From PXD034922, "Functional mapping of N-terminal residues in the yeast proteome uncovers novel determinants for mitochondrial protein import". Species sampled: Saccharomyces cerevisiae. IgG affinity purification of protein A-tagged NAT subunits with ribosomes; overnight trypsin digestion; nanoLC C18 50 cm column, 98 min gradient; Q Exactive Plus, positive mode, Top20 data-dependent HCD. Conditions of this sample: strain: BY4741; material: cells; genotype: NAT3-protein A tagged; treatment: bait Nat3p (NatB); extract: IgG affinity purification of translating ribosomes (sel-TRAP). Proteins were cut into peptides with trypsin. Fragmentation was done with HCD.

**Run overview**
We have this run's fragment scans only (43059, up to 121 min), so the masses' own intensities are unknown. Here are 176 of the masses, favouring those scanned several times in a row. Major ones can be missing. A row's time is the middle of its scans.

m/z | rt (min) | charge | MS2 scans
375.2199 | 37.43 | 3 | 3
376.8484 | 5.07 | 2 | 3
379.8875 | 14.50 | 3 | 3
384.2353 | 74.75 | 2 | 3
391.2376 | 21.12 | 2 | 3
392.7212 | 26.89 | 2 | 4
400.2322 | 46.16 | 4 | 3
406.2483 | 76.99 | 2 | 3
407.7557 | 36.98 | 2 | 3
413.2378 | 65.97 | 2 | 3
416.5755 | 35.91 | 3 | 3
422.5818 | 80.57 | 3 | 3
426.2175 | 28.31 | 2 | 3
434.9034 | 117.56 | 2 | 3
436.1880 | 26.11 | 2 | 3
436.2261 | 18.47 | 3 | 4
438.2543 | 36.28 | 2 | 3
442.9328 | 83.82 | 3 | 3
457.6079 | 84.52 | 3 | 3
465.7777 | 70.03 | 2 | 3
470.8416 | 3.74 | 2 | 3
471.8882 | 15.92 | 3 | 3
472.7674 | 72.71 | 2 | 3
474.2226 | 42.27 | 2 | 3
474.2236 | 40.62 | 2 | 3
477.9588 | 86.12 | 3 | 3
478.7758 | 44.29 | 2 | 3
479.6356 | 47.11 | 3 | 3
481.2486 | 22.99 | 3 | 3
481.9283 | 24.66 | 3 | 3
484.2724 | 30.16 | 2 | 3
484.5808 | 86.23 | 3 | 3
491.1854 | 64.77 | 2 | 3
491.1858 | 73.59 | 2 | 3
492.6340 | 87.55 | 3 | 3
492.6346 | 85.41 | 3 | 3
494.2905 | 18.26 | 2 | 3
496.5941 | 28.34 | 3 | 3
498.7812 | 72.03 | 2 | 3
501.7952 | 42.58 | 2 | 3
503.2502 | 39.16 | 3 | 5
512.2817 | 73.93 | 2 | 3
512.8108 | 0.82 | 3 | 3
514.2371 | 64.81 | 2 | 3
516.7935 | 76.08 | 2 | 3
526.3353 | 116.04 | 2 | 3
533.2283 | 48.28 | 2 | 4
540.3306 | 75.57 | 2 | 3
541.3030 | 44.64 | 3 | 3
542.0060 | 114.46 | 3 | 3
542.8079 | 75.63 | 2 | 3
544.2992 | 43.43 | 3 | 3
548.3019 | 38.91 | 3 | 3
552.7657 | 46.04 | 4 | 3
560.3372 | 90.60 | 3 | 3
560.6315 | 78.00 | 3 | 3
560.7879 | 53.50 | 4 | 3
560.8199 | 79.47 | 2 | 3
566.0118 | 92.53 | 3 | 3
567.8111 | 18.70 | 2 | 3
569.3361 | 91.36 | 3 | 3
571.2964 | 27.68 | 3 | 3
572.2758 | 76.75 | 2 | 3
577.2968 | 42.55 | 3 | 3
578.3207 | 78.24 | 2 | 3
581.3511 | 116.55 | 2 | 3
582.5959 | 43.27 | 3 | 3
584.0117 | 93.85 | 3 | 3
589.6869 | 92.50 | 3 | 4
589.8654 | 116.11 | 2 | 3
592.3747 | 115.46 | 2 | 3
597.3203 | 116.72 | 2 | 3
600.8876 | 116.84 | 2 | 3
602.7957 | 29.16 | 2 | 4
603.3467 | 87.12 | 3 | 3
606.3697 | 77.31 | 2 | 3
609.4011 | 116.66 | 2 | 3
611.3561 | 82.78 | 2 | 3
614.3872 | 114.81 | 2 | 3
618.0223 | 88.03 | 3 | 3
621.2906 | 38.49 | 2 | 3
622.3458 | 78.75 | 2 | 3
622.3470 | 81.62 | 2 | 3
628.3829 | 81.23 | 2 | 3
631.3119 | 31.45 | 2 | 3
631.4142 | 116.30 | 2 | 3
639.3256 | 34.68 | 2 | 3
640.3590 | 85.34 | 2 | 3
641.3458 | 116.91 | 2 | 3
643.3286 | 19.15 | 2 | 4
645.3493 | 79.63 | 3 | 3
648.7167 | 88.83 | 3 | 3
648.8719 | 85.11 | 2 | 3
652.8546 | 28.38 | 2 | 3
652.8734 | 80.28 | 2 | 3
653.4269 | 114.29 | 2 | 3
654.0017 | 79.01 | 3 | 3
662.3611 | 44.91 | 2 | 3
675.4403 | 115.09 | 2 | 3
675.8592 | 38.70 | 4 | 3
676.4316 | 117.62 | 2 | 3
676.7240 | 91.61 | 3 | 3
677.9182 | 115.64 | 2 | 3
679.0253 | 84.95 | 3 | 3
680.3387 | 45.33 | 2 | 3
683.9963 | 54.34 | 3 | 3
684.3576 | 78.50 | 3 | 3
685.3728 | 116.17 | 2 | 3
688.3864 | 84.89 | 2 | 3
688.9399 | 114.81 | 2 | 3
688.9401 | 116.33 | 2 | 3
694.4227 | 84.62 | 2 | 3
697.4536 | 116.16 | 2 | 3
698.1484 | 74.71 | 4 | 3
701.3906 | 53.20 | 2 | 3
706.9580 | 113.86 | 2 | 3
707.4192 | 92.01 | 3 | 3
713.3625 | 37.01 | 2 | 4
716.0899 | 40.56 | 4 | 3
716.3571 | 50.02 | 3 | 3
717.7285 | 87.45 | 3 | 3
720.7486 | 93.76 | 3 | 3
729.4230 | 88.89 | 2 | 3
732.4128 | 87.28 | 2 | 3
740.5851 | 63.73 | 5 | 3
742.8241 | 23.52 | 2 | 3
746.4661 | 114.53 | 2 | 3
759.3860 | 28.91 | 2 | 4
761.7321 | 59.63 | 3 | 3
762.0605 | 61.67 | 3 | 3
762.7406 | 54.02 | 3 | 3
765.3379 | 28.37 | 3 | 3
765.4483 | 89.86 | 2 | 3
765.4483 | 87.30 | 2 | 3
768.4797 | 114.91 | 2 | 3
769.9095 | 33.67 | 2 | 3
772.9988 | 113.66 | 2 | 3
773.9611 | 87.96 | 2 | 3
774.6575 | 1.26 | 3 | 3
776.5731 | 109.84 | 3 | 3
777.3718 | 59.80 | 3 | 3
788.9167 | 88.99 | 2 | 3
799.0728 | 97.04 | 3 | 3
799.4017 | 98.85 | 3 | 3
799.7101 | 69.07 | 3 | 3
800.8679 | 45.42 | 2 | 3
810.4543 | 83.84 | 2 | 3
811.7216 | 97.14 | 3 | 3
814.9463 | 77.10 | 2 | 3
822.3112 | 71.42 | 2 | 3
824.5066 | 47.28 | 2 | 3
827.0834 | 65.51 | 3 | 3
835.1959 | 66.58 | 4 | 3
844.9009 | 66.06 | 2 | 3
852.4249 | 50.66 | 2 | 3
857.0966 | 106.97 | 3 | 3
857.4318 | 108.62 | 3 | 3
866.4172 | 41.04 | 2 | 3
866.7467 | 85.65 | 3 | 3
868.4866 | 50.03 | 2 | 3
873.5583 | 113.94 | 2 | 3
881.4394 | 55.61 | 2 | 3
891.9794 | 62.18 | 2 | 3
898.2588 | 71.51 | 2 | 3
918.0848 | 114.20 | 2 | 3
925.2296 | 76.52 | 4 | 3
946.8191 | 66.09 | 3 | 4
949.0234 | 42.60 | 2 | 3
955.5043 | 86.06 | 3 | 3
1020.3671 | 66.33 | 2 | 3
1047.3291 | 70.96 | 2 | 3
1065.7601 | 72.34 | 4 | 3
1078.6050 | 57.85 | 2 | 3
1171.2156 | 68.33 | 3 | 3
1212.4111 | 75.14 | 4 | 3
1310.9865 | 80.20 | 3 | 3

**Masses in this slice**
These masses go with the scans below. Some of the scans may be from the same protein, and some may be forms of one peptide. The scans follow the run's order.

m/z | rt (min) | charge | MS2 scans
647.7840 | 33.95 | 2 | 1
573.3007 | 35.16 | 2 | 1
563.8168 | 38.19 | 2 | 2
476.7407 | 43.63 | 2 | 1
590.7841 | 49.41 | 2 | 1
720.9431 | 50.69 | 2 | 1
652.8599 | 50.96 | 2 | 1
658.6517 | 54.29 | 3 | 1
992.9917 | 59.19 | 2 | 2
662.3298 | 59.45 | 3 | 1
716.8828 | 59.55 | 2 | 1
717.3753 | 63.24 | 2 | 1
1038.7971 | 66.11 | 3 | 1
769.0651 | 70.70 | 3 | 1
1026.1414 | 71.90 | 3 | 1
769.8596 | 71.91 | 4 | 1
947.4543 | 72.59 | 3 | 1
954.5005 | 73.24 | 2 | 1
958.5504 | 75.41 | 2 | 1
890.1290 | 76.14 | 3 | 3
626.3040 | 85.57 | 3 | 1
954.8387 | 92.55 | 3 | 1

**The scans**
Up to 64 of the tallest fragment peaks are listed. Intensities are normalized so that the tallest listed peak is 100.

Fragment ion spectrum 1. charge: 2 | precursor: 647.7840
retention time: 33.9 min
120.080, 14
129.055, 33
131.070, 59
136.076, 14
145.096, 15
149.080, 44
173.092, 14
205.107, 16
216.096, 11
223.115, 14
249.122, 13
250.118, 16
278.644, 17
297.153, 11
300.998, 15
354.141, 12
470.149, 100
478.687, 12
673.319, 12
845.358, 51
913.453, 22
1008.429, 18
Peak assignments: imm(F) at 120.080, imm(Y) at 136.076, a2 at 145.096, b2 at 173.092, y5 at 673.319, y7 at 845.358, y8 at 1008.429
First choice: ATNYGDESFYK
Assignment confidence: 90%
Not ruled out: n/a
Source protein: General transcription and DNA repair factor IIH subunit SSL1 (SSL1, Q04673)

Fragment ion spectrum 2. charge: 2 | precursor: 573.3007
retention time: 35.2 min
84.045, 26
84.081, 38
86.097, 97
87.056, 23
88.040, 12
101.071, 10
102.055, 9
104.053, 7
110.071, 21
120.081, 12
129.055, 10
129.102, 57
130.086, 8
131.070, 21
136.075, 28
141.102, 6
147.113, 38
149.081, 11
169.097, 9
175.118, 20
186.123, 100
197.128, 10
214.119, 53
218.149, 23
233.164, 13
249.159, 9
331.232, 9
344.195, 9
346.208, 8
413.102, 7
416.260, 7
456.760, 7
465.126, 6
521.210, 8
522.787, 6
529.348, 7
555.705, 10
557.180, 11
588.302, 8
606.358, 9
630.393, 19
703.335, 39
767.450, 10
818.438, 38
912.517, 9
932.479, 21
Peak assignments: imm(Q-NH3) at 84.045, imm(K-NH3) at 84.081, imm(L/I) at 86.097, a1 at 87.056, imm(D) at 88.040, imm(Q) at 101.071, imm(F) at 120.081, y1-H2O at 129.102, y1-NH3 at 130.086, y1 at 147.113, a2 at 186.123, b2 at 214.119, y3 at 346.208, y5 at 606.358, y7 at 818.438, y8 at 932.479
First choice: NVNPDFIAQK
Assignment confidence: 98%
Not ruled out: n/a
Source protein: Target of rapamycin complex 2 subunit TSC11 (TSC11, P40061)

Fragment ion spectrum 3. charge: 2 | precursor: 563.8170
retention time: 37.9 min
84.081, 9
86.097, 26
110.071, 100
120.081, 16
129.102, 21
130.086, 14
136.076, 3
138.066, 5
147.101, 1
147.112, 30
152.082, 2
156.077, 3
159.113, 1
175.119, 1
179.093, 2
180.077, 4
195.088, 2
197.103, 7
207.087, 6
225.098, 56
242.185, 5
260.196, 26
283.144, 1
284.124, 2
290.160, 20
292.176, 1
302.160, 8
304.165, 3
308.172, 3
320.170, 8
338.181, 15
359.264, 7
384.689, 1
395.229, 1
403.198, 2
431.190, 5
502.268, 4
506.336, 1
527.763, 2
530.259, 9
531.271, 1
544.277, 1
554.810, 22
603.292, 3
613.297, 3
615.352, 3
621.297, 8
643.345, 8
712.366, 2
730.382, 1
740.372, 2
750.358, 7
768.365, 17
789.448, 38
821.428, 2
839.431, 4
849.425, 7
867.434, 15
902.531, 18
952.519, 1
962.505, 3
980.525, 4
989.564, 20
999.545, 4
Peak assignments: imm(K-NH3) at 84.081, imm(L/I) at 86.097, imm(H) at 110.071, imm(F) at 120.081, y1-H2O at 129.102, y1-NH3 at 130.086, y1 at 147.112, a2 at 197.103, b2-H2O at 207.087, b2 at 225.098, y2-H2O at 242.185, y2 at 260.196, internal PEG at 284.124, internal GFV at 304.165, b3-H2O at 320.170, b3 at 338.181, y3 at 359.264, b7++ at 384.689, y7++ at 395.229, internal PEGF at 431.190, y4 at 506.336, internal PEGFV at 530.259, prec-H2O++ at 554.810, b6-H2O at 603.292, b6 at 621.297, internal PEGFVL at 643.345, a7 at 740.372, b7-H2O at 750.358, b7 at 768.365, y7 at 789.448, b8-H2O at 849.425, b8 at 867.434, y8 at 902.531, a9 at 952.519, b9-H2O at 962.505, b9 at 980.525, y9 at 989.564
First choice: HSLPEGFVLK
Assignment confidence: 99%
Not ruled out: n/a
Source protein: Translation machinery-associated protein 46 (TMA46, Q12000)

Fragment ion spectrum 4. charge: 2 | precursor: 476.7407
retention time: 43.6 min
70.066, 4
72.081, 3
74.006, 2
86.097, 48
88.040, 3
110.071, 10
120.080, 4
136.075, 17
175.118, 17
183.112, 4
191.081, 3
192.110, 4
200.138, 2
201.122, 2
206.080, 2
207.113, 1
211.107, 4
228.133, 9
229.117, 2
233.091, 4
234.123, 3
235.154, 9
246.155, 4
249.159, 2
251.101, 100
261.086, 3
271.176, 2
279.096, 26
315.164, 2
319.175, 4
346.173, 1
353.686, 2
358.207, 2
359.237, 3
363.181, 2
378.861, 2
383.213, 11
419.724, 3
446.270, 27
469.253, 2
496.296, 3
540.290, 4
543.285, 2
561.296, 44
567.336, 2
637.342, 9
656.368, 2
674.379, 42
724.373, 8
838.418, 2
Peak assignments: imm(L/I) at 86.097, a1 at 88.040, imm(Y) at 136.075, y1 at 175.118, internal LD-CO at 201.122, internal LD at 229.117, a2 at 251.101, b2-H2O at 261.086, y2-NH3 at 271.176, b2 at 279.096, y3 at 359.237, y4 at 446.270, y5-H2O at 543.285, y5 at 561.296, y6-H2O at 656.368, y6 at 674.379
First choice: DYLDSAIR
Assignment confidence: 99%
Not ruled out: n/a
Source protein: Pre-mRNA-splicing factor ATP-dependent RNA helicase PRP43 (PRP43, P53131)

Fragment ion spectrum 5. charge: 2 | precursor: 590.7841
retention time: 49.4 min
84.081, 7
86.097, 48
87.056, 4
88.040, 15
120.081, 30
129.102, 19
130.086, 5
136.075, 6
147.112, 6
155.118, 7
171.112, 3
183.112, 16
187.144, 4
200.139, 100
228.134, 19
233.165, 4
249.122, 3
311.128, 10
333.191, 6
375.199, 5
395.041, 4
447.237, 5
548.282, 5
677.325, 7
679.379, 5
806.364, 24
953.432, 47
Peak assignments: imm(K-NH3) at 84.081, imm(L/I) at 86.097, a1 at 87.056, imm(F) at 120.081, y1-H2O at 129.102, y1-NH3 at 130.086, y1 at 147.112, a2 at 200.139, b2 at 228.134, y2 at 333.191, b3 at 375.199, y3 at 447.237, y4 at 548.282, y5 at 677.325, y6 at 806.364, y7 at 953.432
First choice: NLFEETNWK
Assignment confidence: 99%
Not ruled out: n/a
Source protein: Cold sensitive U2 snRNA suppressor 1 (CUS1, Q02554)

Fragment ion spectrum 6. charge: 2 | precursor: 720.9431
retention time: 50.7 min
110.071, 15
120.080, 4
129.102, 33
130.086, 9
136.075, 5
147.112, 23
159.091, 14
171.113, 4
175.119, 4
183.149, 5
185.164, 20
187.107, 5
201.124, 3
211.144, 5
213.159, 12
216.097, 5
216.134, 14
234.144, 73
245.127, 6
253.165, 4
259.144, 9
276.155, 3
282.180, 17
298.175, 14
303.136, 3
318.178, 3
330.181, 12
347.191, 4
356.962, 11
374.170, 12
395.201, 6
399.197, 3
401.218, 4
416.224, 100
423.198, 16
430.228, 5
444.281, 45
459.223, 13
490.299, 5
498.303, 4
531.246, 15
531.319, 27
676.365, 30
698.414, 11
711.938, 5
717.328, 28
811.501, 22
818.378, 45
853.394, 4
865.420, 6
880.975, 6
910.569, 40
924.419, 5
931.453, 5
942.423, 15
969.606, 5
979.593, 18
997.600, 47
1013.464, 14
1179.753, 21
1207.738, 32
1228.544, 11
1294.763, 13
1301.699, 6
Peak assignments: y1-H2O at 129.102, y1-NH3 at 130.086, y1 at 147.112, y2-H2O at 216.134, y2 at 234.144, b2-NH3 at 253.165, internal SPI at 298.175, y4 at 444.281, b9-H2O++ at 490.299, b4 at 498.303, b6 at 698.414, prec-H2O++ at 711.938, b7 at 811.501, b8 at 910.569, a9 at 969.606, b9-H2O at 979.593, b9 at 997.600, b11 at 1207.738, b12 at 1294.763
First choice: IRVESLLVSPISK
Assignment confidence: 99%
Not ruled out: n/a
Source protein: Pre-mRNA-splicing factor ATP-dependent RNA helicase PRP43 (PRP43, P53131)

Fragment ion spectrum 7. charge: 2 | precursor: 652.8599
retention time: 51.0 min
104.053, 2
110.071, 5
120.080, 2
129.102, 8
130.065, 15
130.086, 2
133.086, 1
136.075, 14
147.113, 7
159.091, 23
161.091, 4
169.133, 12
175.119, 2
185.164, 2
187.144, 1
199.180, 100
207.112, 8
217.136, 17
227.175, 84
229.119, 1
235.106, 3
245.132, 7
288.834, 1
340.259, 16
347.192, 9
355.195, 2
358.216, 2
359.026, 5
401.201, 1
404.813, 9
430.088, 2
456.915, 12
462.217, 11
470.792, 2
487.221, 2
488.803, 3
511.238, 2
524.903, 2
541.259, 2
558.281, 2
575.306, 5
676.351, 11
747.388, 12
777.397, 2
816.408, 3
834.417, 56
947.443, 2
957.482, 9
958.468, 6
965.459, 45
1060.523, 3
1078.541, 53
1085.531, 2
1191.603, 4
Peak assignments: imm(M) at 104.053, y1-H2O at 129.102, y1-NH3 at 130.086, y1 at 147.113, a2 at 199.180, internal IM-CO at 217.136, b2 at 227.175, internal LD at 229.119, internal IM at 245.132, b3 at 340.259, y3 at 347.192, internal IIM at 358.216, internal ATLD at 401.201, y4 at 462.217, y5-NH3 at 558.281, y5 at 575.306, y6 at 676.351, y7 at 747.388, y8-H2O at 816.408, y8 at 834.417, y9-H2O at 947.443, y9 at 965.459, y10-H2O at 1060.523, y10 at 1078.541
First choice: IIIMSATLDAEK
Assignment confidence: 99%
Not ruled out: n/a
Source protein: Pre-mRNA-splicing factor ATP-dependent RNA helicase PRP43 (PRP43, P53131)

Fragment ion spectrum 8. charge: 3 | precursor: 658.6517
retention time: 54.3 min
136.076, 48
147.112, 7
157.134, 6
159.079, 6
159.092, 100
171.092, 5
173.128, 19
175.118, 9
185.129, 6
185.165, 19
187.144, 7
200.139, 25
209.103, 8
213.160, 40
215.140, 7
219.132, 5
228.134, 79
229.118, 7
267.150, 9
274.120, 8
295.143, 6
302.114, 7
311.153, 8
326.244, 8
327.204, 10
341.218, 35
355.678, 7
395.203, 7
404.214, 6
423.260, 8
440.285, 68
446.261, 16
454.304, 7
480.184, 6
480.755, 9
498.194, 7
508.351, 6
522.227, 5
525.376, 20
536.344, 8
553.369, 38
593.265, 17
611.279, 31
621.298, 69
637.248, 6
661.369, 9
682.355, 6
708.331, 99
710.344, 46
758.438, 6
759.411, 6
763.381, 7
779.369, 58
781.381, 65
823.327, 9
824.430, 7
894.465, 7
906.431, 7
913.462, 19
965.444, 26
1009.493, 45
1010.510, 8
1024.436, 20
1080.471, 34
Peak assignments: imm(Y) at 136.076, internal AI-CO at 157.134, imm(W) at 159.092, y1 at 175.118, internal AI at 185.129, internal IV-CO at 185.165, b2 at 209.103, internal IV at 213.160, internal ID at 229.118, internal DW-CO at 274.120, internal DW at 302.114, y5++ at 311.153, b7++ at 355.678, y3 at 395.203, b5-H2O at 480.184, b5 at 498.194, b6-H2O at 593.265, b6 at 611.279, y5 at 621.298, a7 at 682.355, y6 at 708.331, b7 at 710.344, y7 at 779.369, b8 at 781.381, b9 at 894.465, y8 at 965.444, b10 at 1009.493, y9 at 1080.471
First choice: AHDSSIVAIDWASPEYGR
Assignment confidence: 99%
Not ruled out: n/a
Source protein: Nucleoporin SEH1 (SEH1, P53011)

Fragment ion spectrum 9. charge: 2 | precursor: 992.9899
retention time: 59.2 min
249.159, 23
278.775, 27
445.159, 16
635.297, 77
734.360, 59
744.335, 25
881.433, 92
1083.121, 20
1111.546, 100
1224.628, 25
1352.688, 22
Peak assignments: a2 at 249.159, y7 at 635.297, y8 at 734.360, b6-NH3 at 744.335, y9 at 881.433, y11 at 1111.546, y12 at 1224.628, y13 at 1352.688
First choice: LYQNNQIMVFVGETGSGK
Assignment confidence: 90%
Not ruled out: n/a
Source protein: Pre-mRNA-splicing factor ATP-dependent RNA helicase PRP43 (PRP43, P53131)

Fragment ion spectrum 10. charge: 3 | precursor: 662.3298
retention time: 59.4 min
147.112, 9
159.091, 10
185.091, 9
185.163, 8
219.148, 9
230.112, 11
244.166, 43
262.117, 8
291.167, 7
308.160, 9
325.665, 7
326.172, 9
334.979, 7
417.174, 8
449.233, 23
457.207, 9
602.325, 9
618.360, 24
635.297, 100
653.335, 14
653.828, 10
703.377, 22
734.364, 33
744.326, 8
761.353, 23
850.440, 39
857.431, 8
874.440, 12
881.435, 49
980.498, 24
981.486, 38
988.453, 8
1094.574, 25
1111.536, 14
Same neutral mass as scan 9, at another charge and at about the same time. Recurring here: that scan's y7, y8, y9 and y11.
Peak assignments: y1 at 147.112, y3 at 291.167, y5 at 449.233, y7 at 635.297, y8 at 734.364, b6-NH3 at 744.326, b6 at 761.353, b7 at 874.440, y9 at 881.435, y10 at 980.498, b8-NH3 at 988.453, y11 at 1111.536
First choice: LYQNNQIMVFVGETGSGK
Assignment confidence: 99%
Not ruled out: n/a
Source protein: Pre-mRNA-splicing factor ATP-dependent RNA helicase PRP43 (PRP43, P53131)

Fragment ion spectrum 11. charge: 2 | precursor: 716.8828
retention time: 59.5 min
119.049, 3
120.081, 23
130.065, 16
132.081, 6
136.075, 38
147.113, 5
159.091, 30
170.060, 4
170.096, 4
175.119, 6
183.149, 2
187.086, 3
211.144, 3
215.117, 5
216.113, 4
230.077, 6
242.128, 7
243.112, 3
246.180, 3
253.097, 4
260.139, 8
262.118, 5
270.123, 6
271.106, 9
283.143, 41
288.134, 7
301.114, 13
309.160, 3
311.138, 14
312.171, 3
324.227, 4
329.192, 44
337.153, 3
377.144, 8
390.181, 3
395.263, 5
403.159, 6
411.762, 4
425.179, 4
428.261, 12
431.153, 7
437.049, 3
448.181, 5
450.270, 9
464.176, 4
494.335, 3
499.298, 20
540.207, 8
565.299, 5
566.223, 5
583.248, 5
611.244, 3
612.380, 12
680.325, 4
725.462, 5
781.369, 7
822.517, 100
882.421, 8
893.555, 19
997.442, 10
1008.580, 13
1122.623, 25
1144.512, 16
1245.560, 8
Peak assignments: imm(F) at 120.081, imm(Y) at 136.075, y1 at 175.119, internal PL-CO at 183.149, internal PL at 211.144, internal ND at 230.077, internal FN at 262.118, a2 at 283.143, internal NDA at 301.114, b2 at 311.138, internal PLL at 324.227, y3 at 329.192, internal FND at 377.144, internal APLL at 395.263, y8++ at 411.762, b3 at 425.179, y4 at 428.261, internal FNDA at 448.181, internal PLLAV at 494.335, y5 at 499.298, b4 at 540.207, a5 at 583.248, b5 at 611.244, y6 at 612.380, y7 at 725.462, y8 at 822.517, y9 at 893.555, y10 at 1008.580, y11 at 1122.623
First choice: YFNDAPLLAVPGR
Assignment confidence: 99%
Not ruled out: n/a
Source protein: Pre-mRNA-splicing factor ATP-dependent RNA helicase PRP43 (PRP43, P53131)
Looks chimeric with: WTFDTTDDGFVK, charge 2, m/z 716.32; its peaks: y1 at 147.113, y2 at 246.180, b2 at 288.134, y4 at 450.270, y5 at 565.299, y6 at 680.325, y7 at 781.369, y8 at 882.421, y9 at 997.442, y10 at 1144.512, y11 at 1245.560

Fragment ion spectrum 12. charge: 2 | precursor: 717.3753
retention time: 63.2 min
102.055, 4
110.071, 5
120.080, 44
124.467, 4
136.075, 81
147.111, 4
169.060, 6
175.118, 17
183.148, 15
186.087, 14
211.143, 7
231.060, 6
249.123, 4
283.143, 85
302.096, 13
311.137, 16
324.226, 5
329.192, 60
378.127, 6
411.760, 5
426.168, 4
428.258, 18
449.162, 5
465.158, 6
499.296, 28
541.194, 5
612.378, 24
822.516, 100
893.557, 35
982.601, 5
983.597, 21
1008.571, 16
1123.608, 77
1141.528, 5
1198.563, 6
Against scan 11, the neutral mass is about 0.99 Da heavier. The peaks in common include that scan's y3, y4, y5, y6, y8, y8++, y9 and y10. Shifted by that mass: that scan's b3 to 426.168, b4 to 541.194, y11 to 1123.608.
Peak assignments: imm(F) at 120.080, imm(Y) at 136.075, y1 at 175.118, internal PL-CO at 183.148, internal PL at 211.143, internal N(deam)D at 231.060, a2 at 283.143, internal N(deam)DA at 302.096, b2 at 311.137, internal PLL at 324.226, y3 at 329.192, internal FN(deam)D at 378.127, y8++ at 411.760, b3 at 426.168, y4 at 428.258, internal FN(deam)DA at 449.162, y5 at 499.296, b4 at 541.194, y6 at 612.378, y8 at 822.516, y9 at 893.557, y10 at 1008.571, y11 at 1123.608
First choice: YFN(deam)DAPLLAVPGR
Assignment confidence: 99%
Not ruled out: n/a
Source protein: Pre-mRNA-splicing factor ATP-dependent RNA helicase PRP43 (PRP43, P53131)

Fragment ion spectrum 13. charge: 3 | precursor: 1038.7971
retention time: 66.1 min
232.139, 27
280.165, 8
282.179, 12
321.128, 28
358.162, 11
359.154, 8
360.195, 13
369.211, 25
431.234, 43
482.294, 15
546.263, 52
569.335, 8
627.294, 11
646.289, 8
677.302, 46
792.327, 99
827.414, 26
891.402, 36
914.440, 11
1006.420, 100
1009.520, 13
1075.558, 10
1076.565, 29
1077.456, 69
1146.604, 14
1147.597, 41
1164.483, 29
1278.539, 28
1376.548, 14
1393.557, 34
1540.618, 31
Peak assignments: y2 at 232.139, b3-H2O at 280.165, internal PLA at 282.179, y3 at 360.195, internal SPLA at 369.211, y4 at 431.234, b5 at 482.294, y5 at 546.263, b6 at 569.335, internal PLASEE at 627.294, y6 at 677.302, y7 at 792.327, b8 at 827.414, y8 at 891.402, b9 at 914.440, y9 at 1006.420, b10-H2O at 1009.520, y10 at 1077.456, y11 at 1164.483, y12 at 1278.539, y13-NH3 at 1376.548, y13 at 1393.557, y14 at 1540.618
First choice: LSPLASEESLTNSNMFDNSADVDMDAQGR
Assignment confidence: 99%
Not ruled out: n/a
Source protein: Nucleoporin SEH1 (SEH1, P53011)

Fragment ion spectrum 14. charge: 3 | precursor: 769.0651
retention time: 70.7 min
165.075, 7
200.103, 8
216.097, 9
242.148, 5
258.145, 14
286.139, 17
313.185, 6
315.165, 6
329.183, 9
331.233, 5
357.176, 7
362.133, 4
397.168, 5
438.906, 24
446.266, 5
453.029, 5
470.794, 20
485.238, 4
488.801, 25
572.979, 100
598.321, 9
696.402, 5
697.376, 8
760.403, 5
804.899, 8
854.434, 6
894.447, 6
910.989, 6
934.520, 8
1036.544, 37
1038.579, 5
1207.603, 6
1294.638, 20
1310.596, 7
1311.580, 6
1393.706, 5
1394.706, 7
Peak assignments: internal GLA at 242.148, a3 at 258.145, b3 at 286.139, internal LAQ at 313.185, internal VSQ at 315.165, a4 at 329.183, y3 at 331.233, b4 at 357.176, y4 at 446.266, b5 at 485.238, b6 at 598.321, y6 at 696.402, y15++ at 804.899, y16++ at 854.434, y9 at 1036.544, y11 at 1207.603, y12 at 1294.638, y13 at 1393.706, y13 isotope at 1394.706
First choice: N(deam)GLAQLVSQVSGNPQDHIDALK
Assignment confidence: 95%
Not ruled out: n/a
Source protein: General transcription and DNA repair factor IIH subunit SSL1 (SSL1, Q04673)

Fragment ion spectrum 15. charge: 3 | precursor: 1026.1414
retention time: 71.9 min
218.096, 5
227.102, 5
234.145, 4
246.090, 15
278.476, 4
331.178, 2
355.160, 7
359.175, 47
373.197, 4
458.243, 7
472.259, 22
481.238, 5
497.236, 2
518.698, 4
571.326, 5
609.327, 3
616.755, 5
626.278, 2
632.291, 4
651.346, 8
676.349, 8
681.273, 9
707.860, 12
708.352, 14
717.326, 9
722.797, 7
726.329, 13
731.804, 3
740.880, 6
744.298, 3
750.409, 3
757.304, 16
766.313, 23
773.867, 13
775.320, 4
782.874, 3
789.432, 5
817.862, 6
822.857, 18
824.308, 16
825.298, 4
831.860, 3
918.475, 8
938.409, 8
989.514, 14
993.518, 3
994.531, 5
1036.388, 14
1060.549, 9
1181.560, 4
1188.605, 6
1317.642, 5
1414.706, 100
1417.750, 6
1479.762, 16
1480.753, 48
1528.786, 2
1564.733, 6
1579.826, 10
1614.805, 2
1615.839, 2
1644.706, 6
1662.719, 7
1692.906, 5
Peak assignments: internal PE at 227.102, y2 at 234.145, internal PEQ at 355.160, b3-H3PO4 at 373.197, internal PEQAA at 497.236, b8++ at 518.698, b10++ at 616.755, internal PEQAAE at 626.278, b11-H3PO4++ at 632.291, y6 at 676.349, b11++ at 681.273, y13++ at 707.860, b12-H2O++ at 722.797, b6-H3PO4 at 726.329, b12++ at 731.804, b13-H2O++ at 766.313, b13++ at 775.320, b14-H3PO4++ at 782.874, y7 at 789.432, b14-H2O++ at 822.857, b6 at 824.308, b14++ at 831.860, y8 at 918.475, b8-H3PO4 at 938.409, y9 at 989.514, b8 at 1036.388, y10 at 1060.549, y11 at 1188.605, y12 at 1317.642, y13 at 1414.706, b14-H3PO4 at 1564.733, y15 at 1614.805, b14-H2O at 1644.706, b14 at 1662.719
First choice: RFS(ph)SEHPDPVETSIPEQAAEIAEELSK
Assignment confidence: 65%
Not ruled out: RFSS(ph)EHPDPVETSIPEQAAEIAEELSK (prob. 30%)
Source protein: Pre-mRNA-splicing factor ATP-dependent RNA helicase PRP43 (PRP43, P53131)

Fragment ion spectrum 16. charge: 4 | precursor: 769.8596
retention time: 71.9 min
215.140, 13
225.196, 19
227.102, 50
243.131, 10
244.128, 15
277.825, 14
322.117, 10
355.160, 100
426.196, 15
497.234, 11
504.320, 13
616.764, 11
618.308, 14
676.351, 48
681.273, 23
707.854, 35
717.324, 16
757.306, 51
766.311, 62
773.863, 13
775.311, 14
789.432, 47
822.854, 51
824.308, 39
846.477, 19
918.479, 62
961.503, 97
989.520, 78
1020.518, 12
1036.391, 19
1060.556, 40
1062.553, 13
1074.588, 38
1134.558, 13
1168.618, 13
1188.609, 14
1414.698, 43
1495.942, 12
Peak assignments: internal PE at 227.102, internal PEQ at 355.160, internal PEQA at 426.196, internal PEQAA at 497.234, b10++ at 616.764, y6 at 676.351, b11++ at 681.273, y13++ at 707.854, b13-H2O++ at 766.311, b13++ at 775.311, y7 at 789.432, b14-H2O++ at 822.854, b6 at 824.308, y8 at 918.479, y9 at 989.520, b8 at 1036.391, y10 at 1060.556, y11 at 1188.609, y13 at 1414.698
First choice: RFSS(ph)EHPDPVETSIPEQAAEIAEELSK
Assignment confidence: 50%
Not ruled out: RFS(ph)SEHPDPVETSIPEQAAEIAEELSK (prob. 35%); none of these (prob. 15%)
Source protein: Pre-mRNA-splicing factor ATP-dependent RNA helicase PRP43 (PRP43, P53131)

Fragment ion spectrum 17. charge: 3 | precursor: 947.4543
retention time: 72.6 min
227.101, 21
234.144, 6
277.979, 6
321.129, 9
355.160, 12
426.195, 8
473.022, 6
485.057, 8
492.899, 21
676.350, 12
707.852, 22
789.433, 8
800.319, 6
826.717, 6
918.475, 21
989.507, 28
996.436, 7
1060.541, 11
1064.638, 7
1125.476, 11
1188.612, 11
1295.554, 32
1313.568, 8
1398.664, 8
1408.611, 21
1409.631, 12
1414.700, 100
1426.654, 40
Peak assignments: internal PE at 227.101, y2 at 234.144, internal PEQ at 355.160, internal PEQA at 426.195, y6 at 676.350, y13++ at 707.852, y7 at 789.433, b7 at 800.319, y8 at 918.475, y9 at 989.507, b9 at 996.436, y10 at 1060.541, b10 at 1125.476, y11 at 1188.612, b12-H2O at 1295.554, b12 at 1313.568, b13-H2O at 1408.611, y13 at 1414.700, b13 at 1426.654
First choice: FSSEHPDPVETSIPEQAAEIAEELSK
Assignment confidence: 90%
Not ruled out: n/a
Source protein: Pre-mRNA-splicing factor ATP-dependent RNA helicase PRP43 (PRP43, P53131)

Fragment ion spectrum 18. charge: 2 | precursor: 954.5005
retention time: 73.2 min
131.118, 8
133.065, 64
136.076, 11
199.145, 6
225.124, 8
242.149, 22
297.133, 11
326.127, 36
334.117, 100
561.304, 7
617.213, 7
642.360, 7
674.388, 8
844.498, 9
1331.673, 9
Peak assignments: b2-NH3 at 225.124, b2 at 242.149, y4 at 561.304, y5 at 674.388, y7 at 844.498, y12 at 1331.673
First choice: LQSTFSNNTAAVLDWLK
Assignment confidence: 90%
Not ruled out: n/a
Source protein: Nucleolar protein 19 (NOP19, P53317)

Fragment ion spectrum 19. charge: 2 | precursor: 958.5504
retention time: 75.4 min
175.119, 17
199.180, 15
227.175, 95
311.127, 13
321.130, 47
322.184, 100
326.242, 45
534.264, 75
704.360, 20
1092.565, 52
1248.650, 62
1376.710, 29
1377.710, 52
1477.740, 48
Peak assignments: y1 at 175.119, a2 at 199.180, b2 at 227.175, y2 at 322.184, b3 at 326.242, y4 at 534.264, y6 at 704.360, y10 at 1092.565, y12 at 1248.650, y14 at 1376.710, y15 at 1477.740
First choice: ILVLTGAGVSTSLGIPDFR
Assignment confidence: 99%
Not ruled out: n/a
Source protein: NAD-dependent histone deacetylase SIR2 (SIR2, P06700) (or a close relative)

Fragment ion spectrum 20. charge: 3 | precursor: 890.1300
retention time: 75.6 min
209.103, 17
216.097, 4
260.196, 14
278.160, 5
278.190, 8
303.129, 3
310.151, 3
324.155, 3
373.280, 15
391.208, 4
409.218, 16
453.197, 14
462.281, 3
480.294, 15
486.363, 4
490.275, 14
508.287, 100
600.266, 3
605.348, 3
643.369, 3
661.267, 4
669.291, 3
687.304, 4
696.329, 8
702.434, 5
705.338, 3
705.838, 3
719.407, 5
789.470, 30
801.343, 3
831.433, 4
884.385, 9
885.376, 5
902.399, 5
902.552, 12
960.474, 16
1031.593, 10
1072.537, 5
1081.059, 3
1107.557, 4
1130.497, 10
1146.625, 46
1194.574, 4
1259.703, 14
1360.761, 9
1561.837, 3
Peak assignments: b2 at 209.103, internal NT at 216.097, y2 at 260.196, internal SNT at 303.129, b3 at 310.151, internal PPE at 324.155, y3 at 373.280, b4-H2O at 391.208, b4 at 409.218, internal PPEE at 453.197, a5 at 480.294, y4 at 486.363, b5-H2O at 490.275, b5 at 508.287, internal PPEEF at 600.266, b6 at 605.348, b13-H2O++ at 696.329, y6 at 702.434, b13++ at 705.338, b13++ isotope at 705.838, y7 at 789.470, b8 at 831.433, y8 at 902.552, b9 at 960.474, y9 at 1031.593, y19-NH3++ at 1072.537, y19++ at 1081.059, b10 at 1107.557, y10 at 1146.625, b11 at 1194.574, y11 at 1259.703, y12 at 1360.761, y14 at 1561.837
First choice: HATVVPPEEFSNTIDELSTDIILK
Assignment confidence: 99%
Not ruled out: n/a
Source protein: Mediator of RNA polymerase II transcription subunit 21 (SRB7, P47822)

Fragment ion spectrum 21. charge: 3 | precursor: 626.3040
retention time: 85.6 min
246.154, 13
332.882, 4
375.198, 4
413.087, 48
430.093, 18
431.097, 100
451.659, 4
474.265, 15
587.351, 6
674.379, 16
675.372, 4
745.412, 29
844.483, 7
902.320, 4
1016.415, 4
Peak assignments: y2 at 246.154, y3 at 375.198, y4 at 474.265, y5 at 587.351, y6 at 674.379, y7 at 745.412, y8 at 844.483, b9-H2O at 902.320
First choice: VDDEGDMASLVASIVEAR
Assignment confidence: 90%
Not ruled out: n/a
Source protein: General transcription and DNA repair factor IIH subunit SSL1 (SSL1, Q04673)

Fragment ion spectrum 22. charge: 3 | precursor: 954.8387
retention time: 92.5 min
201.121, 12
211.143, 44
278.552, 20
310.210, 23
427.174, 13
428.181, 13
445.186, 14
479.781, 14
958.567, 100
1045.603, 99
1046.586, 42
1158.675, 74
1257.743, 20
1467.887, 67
Peak assignments: b2 at 201.121, internal LP at 211.143, internal PIV at 310.210, y8++ at 479.781, y8 at 958.567, y9 at 1045.603, y10 at 1158.675, y11 at 1257.743, y13 at 1467.887
First choice: SISSESETSGTESLPIVISPLAEFLIR
Assignment confidence: 60%
Not ruled out: none of these (prob. 40%)
Source protein: Phosphatidylinositol 3-kinase VPS34 (VPS34, P22543), if the peptide is right

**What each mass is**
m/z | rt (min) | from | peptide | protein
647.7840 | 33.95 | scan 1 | ATNYGDESFYK | SSL1
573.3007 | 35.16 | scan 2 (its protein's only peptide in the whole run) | NVNPDFIAQK | TSC11 (rests on one peptide)
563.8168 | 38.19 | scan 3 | HSLPEGFVLK | TMA46
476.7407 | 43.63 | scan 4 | DYLDSAIR | PRP43
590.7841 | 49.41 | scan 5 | NLFEETNWK | CUS1
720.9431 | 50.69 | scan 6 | IRVESLLVSPISK | PRP43
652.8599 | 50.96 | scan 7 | IIIMSATLDAEK | PRP43
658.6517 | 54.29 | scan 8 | AHDSSIVAIDWASPEYGR | SEH1
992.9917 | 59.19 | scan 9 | LYQNNQIMVFVGETGSGK | PRP43
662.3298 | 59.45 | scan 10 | LYQNNQIMVFVGETGSGK | PRP43
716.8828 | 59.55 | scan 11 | YFNDAPLLAVPGR | PRP43
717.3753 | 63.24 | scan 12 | YFN(deam)DAPLLAVPGR | PRP43
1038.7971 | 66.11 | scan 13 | LSPLASEESLTNSNMFDNSADVDMDAQGR | SEH1
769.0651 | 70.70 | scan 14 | N(deam)GLAQLVSQVSGNPQDHIDALK | SSL1
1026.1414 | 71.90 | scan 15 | RFS(ph)SEHPDPVETSIPEQAAEIAEELSK (site uncertain) | PRP43
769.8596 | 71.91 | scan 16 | RFSS(ph)EHPDPVETSIPEQAAEIAEELSK (site uncertain) | PRP43
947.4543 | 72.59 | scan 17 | FSSEHPDPVETSIPEQAAEIAEELSK | PRP43
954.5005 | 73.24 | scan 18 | LQSTFSNNTAAVLDWLK | NOP19
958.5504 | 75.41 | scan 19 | ILVLTGAGVSTSLGIPDFR | SIR2 (or a close relative)
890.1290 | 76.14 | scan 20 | HATVVPPEEFSNTIDELSTDIILK | SRB7
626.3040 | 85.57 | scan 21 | VDDEGDMASLVASIVEAR | SSL1
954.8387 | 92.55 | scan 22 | SISSESETSGTESLPIVISPLAEFLIR (uncertain) | VPS34, if the peptide is right

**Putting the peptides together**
- Scans 1, 14 and 21: 3 peptides of General transcription and DNA repair factor IIH subunit SSL1 (SSL1, Q04673). These scans cover residues 89-106, 176-197 and 279-289 of its 461 residues.
- Scans 4, 6, 7, 9, 10, 11, 12, 15, 16 and 17: 7 peptides of Pre-mRNA-splicing factor ATP-dependent RNA helicase PRP43 (PRP43, P53131). These scans cover residues 6-32, 105-122, 243-254, 258-270, 285-292 and 406-418 of its 767 residues.
- Scans 8 and 13: 2 peptides of Nucleoporin SEH1 (SEH1, P53011). These scans cover residues 53-70 and 249-277 of its 349 residues.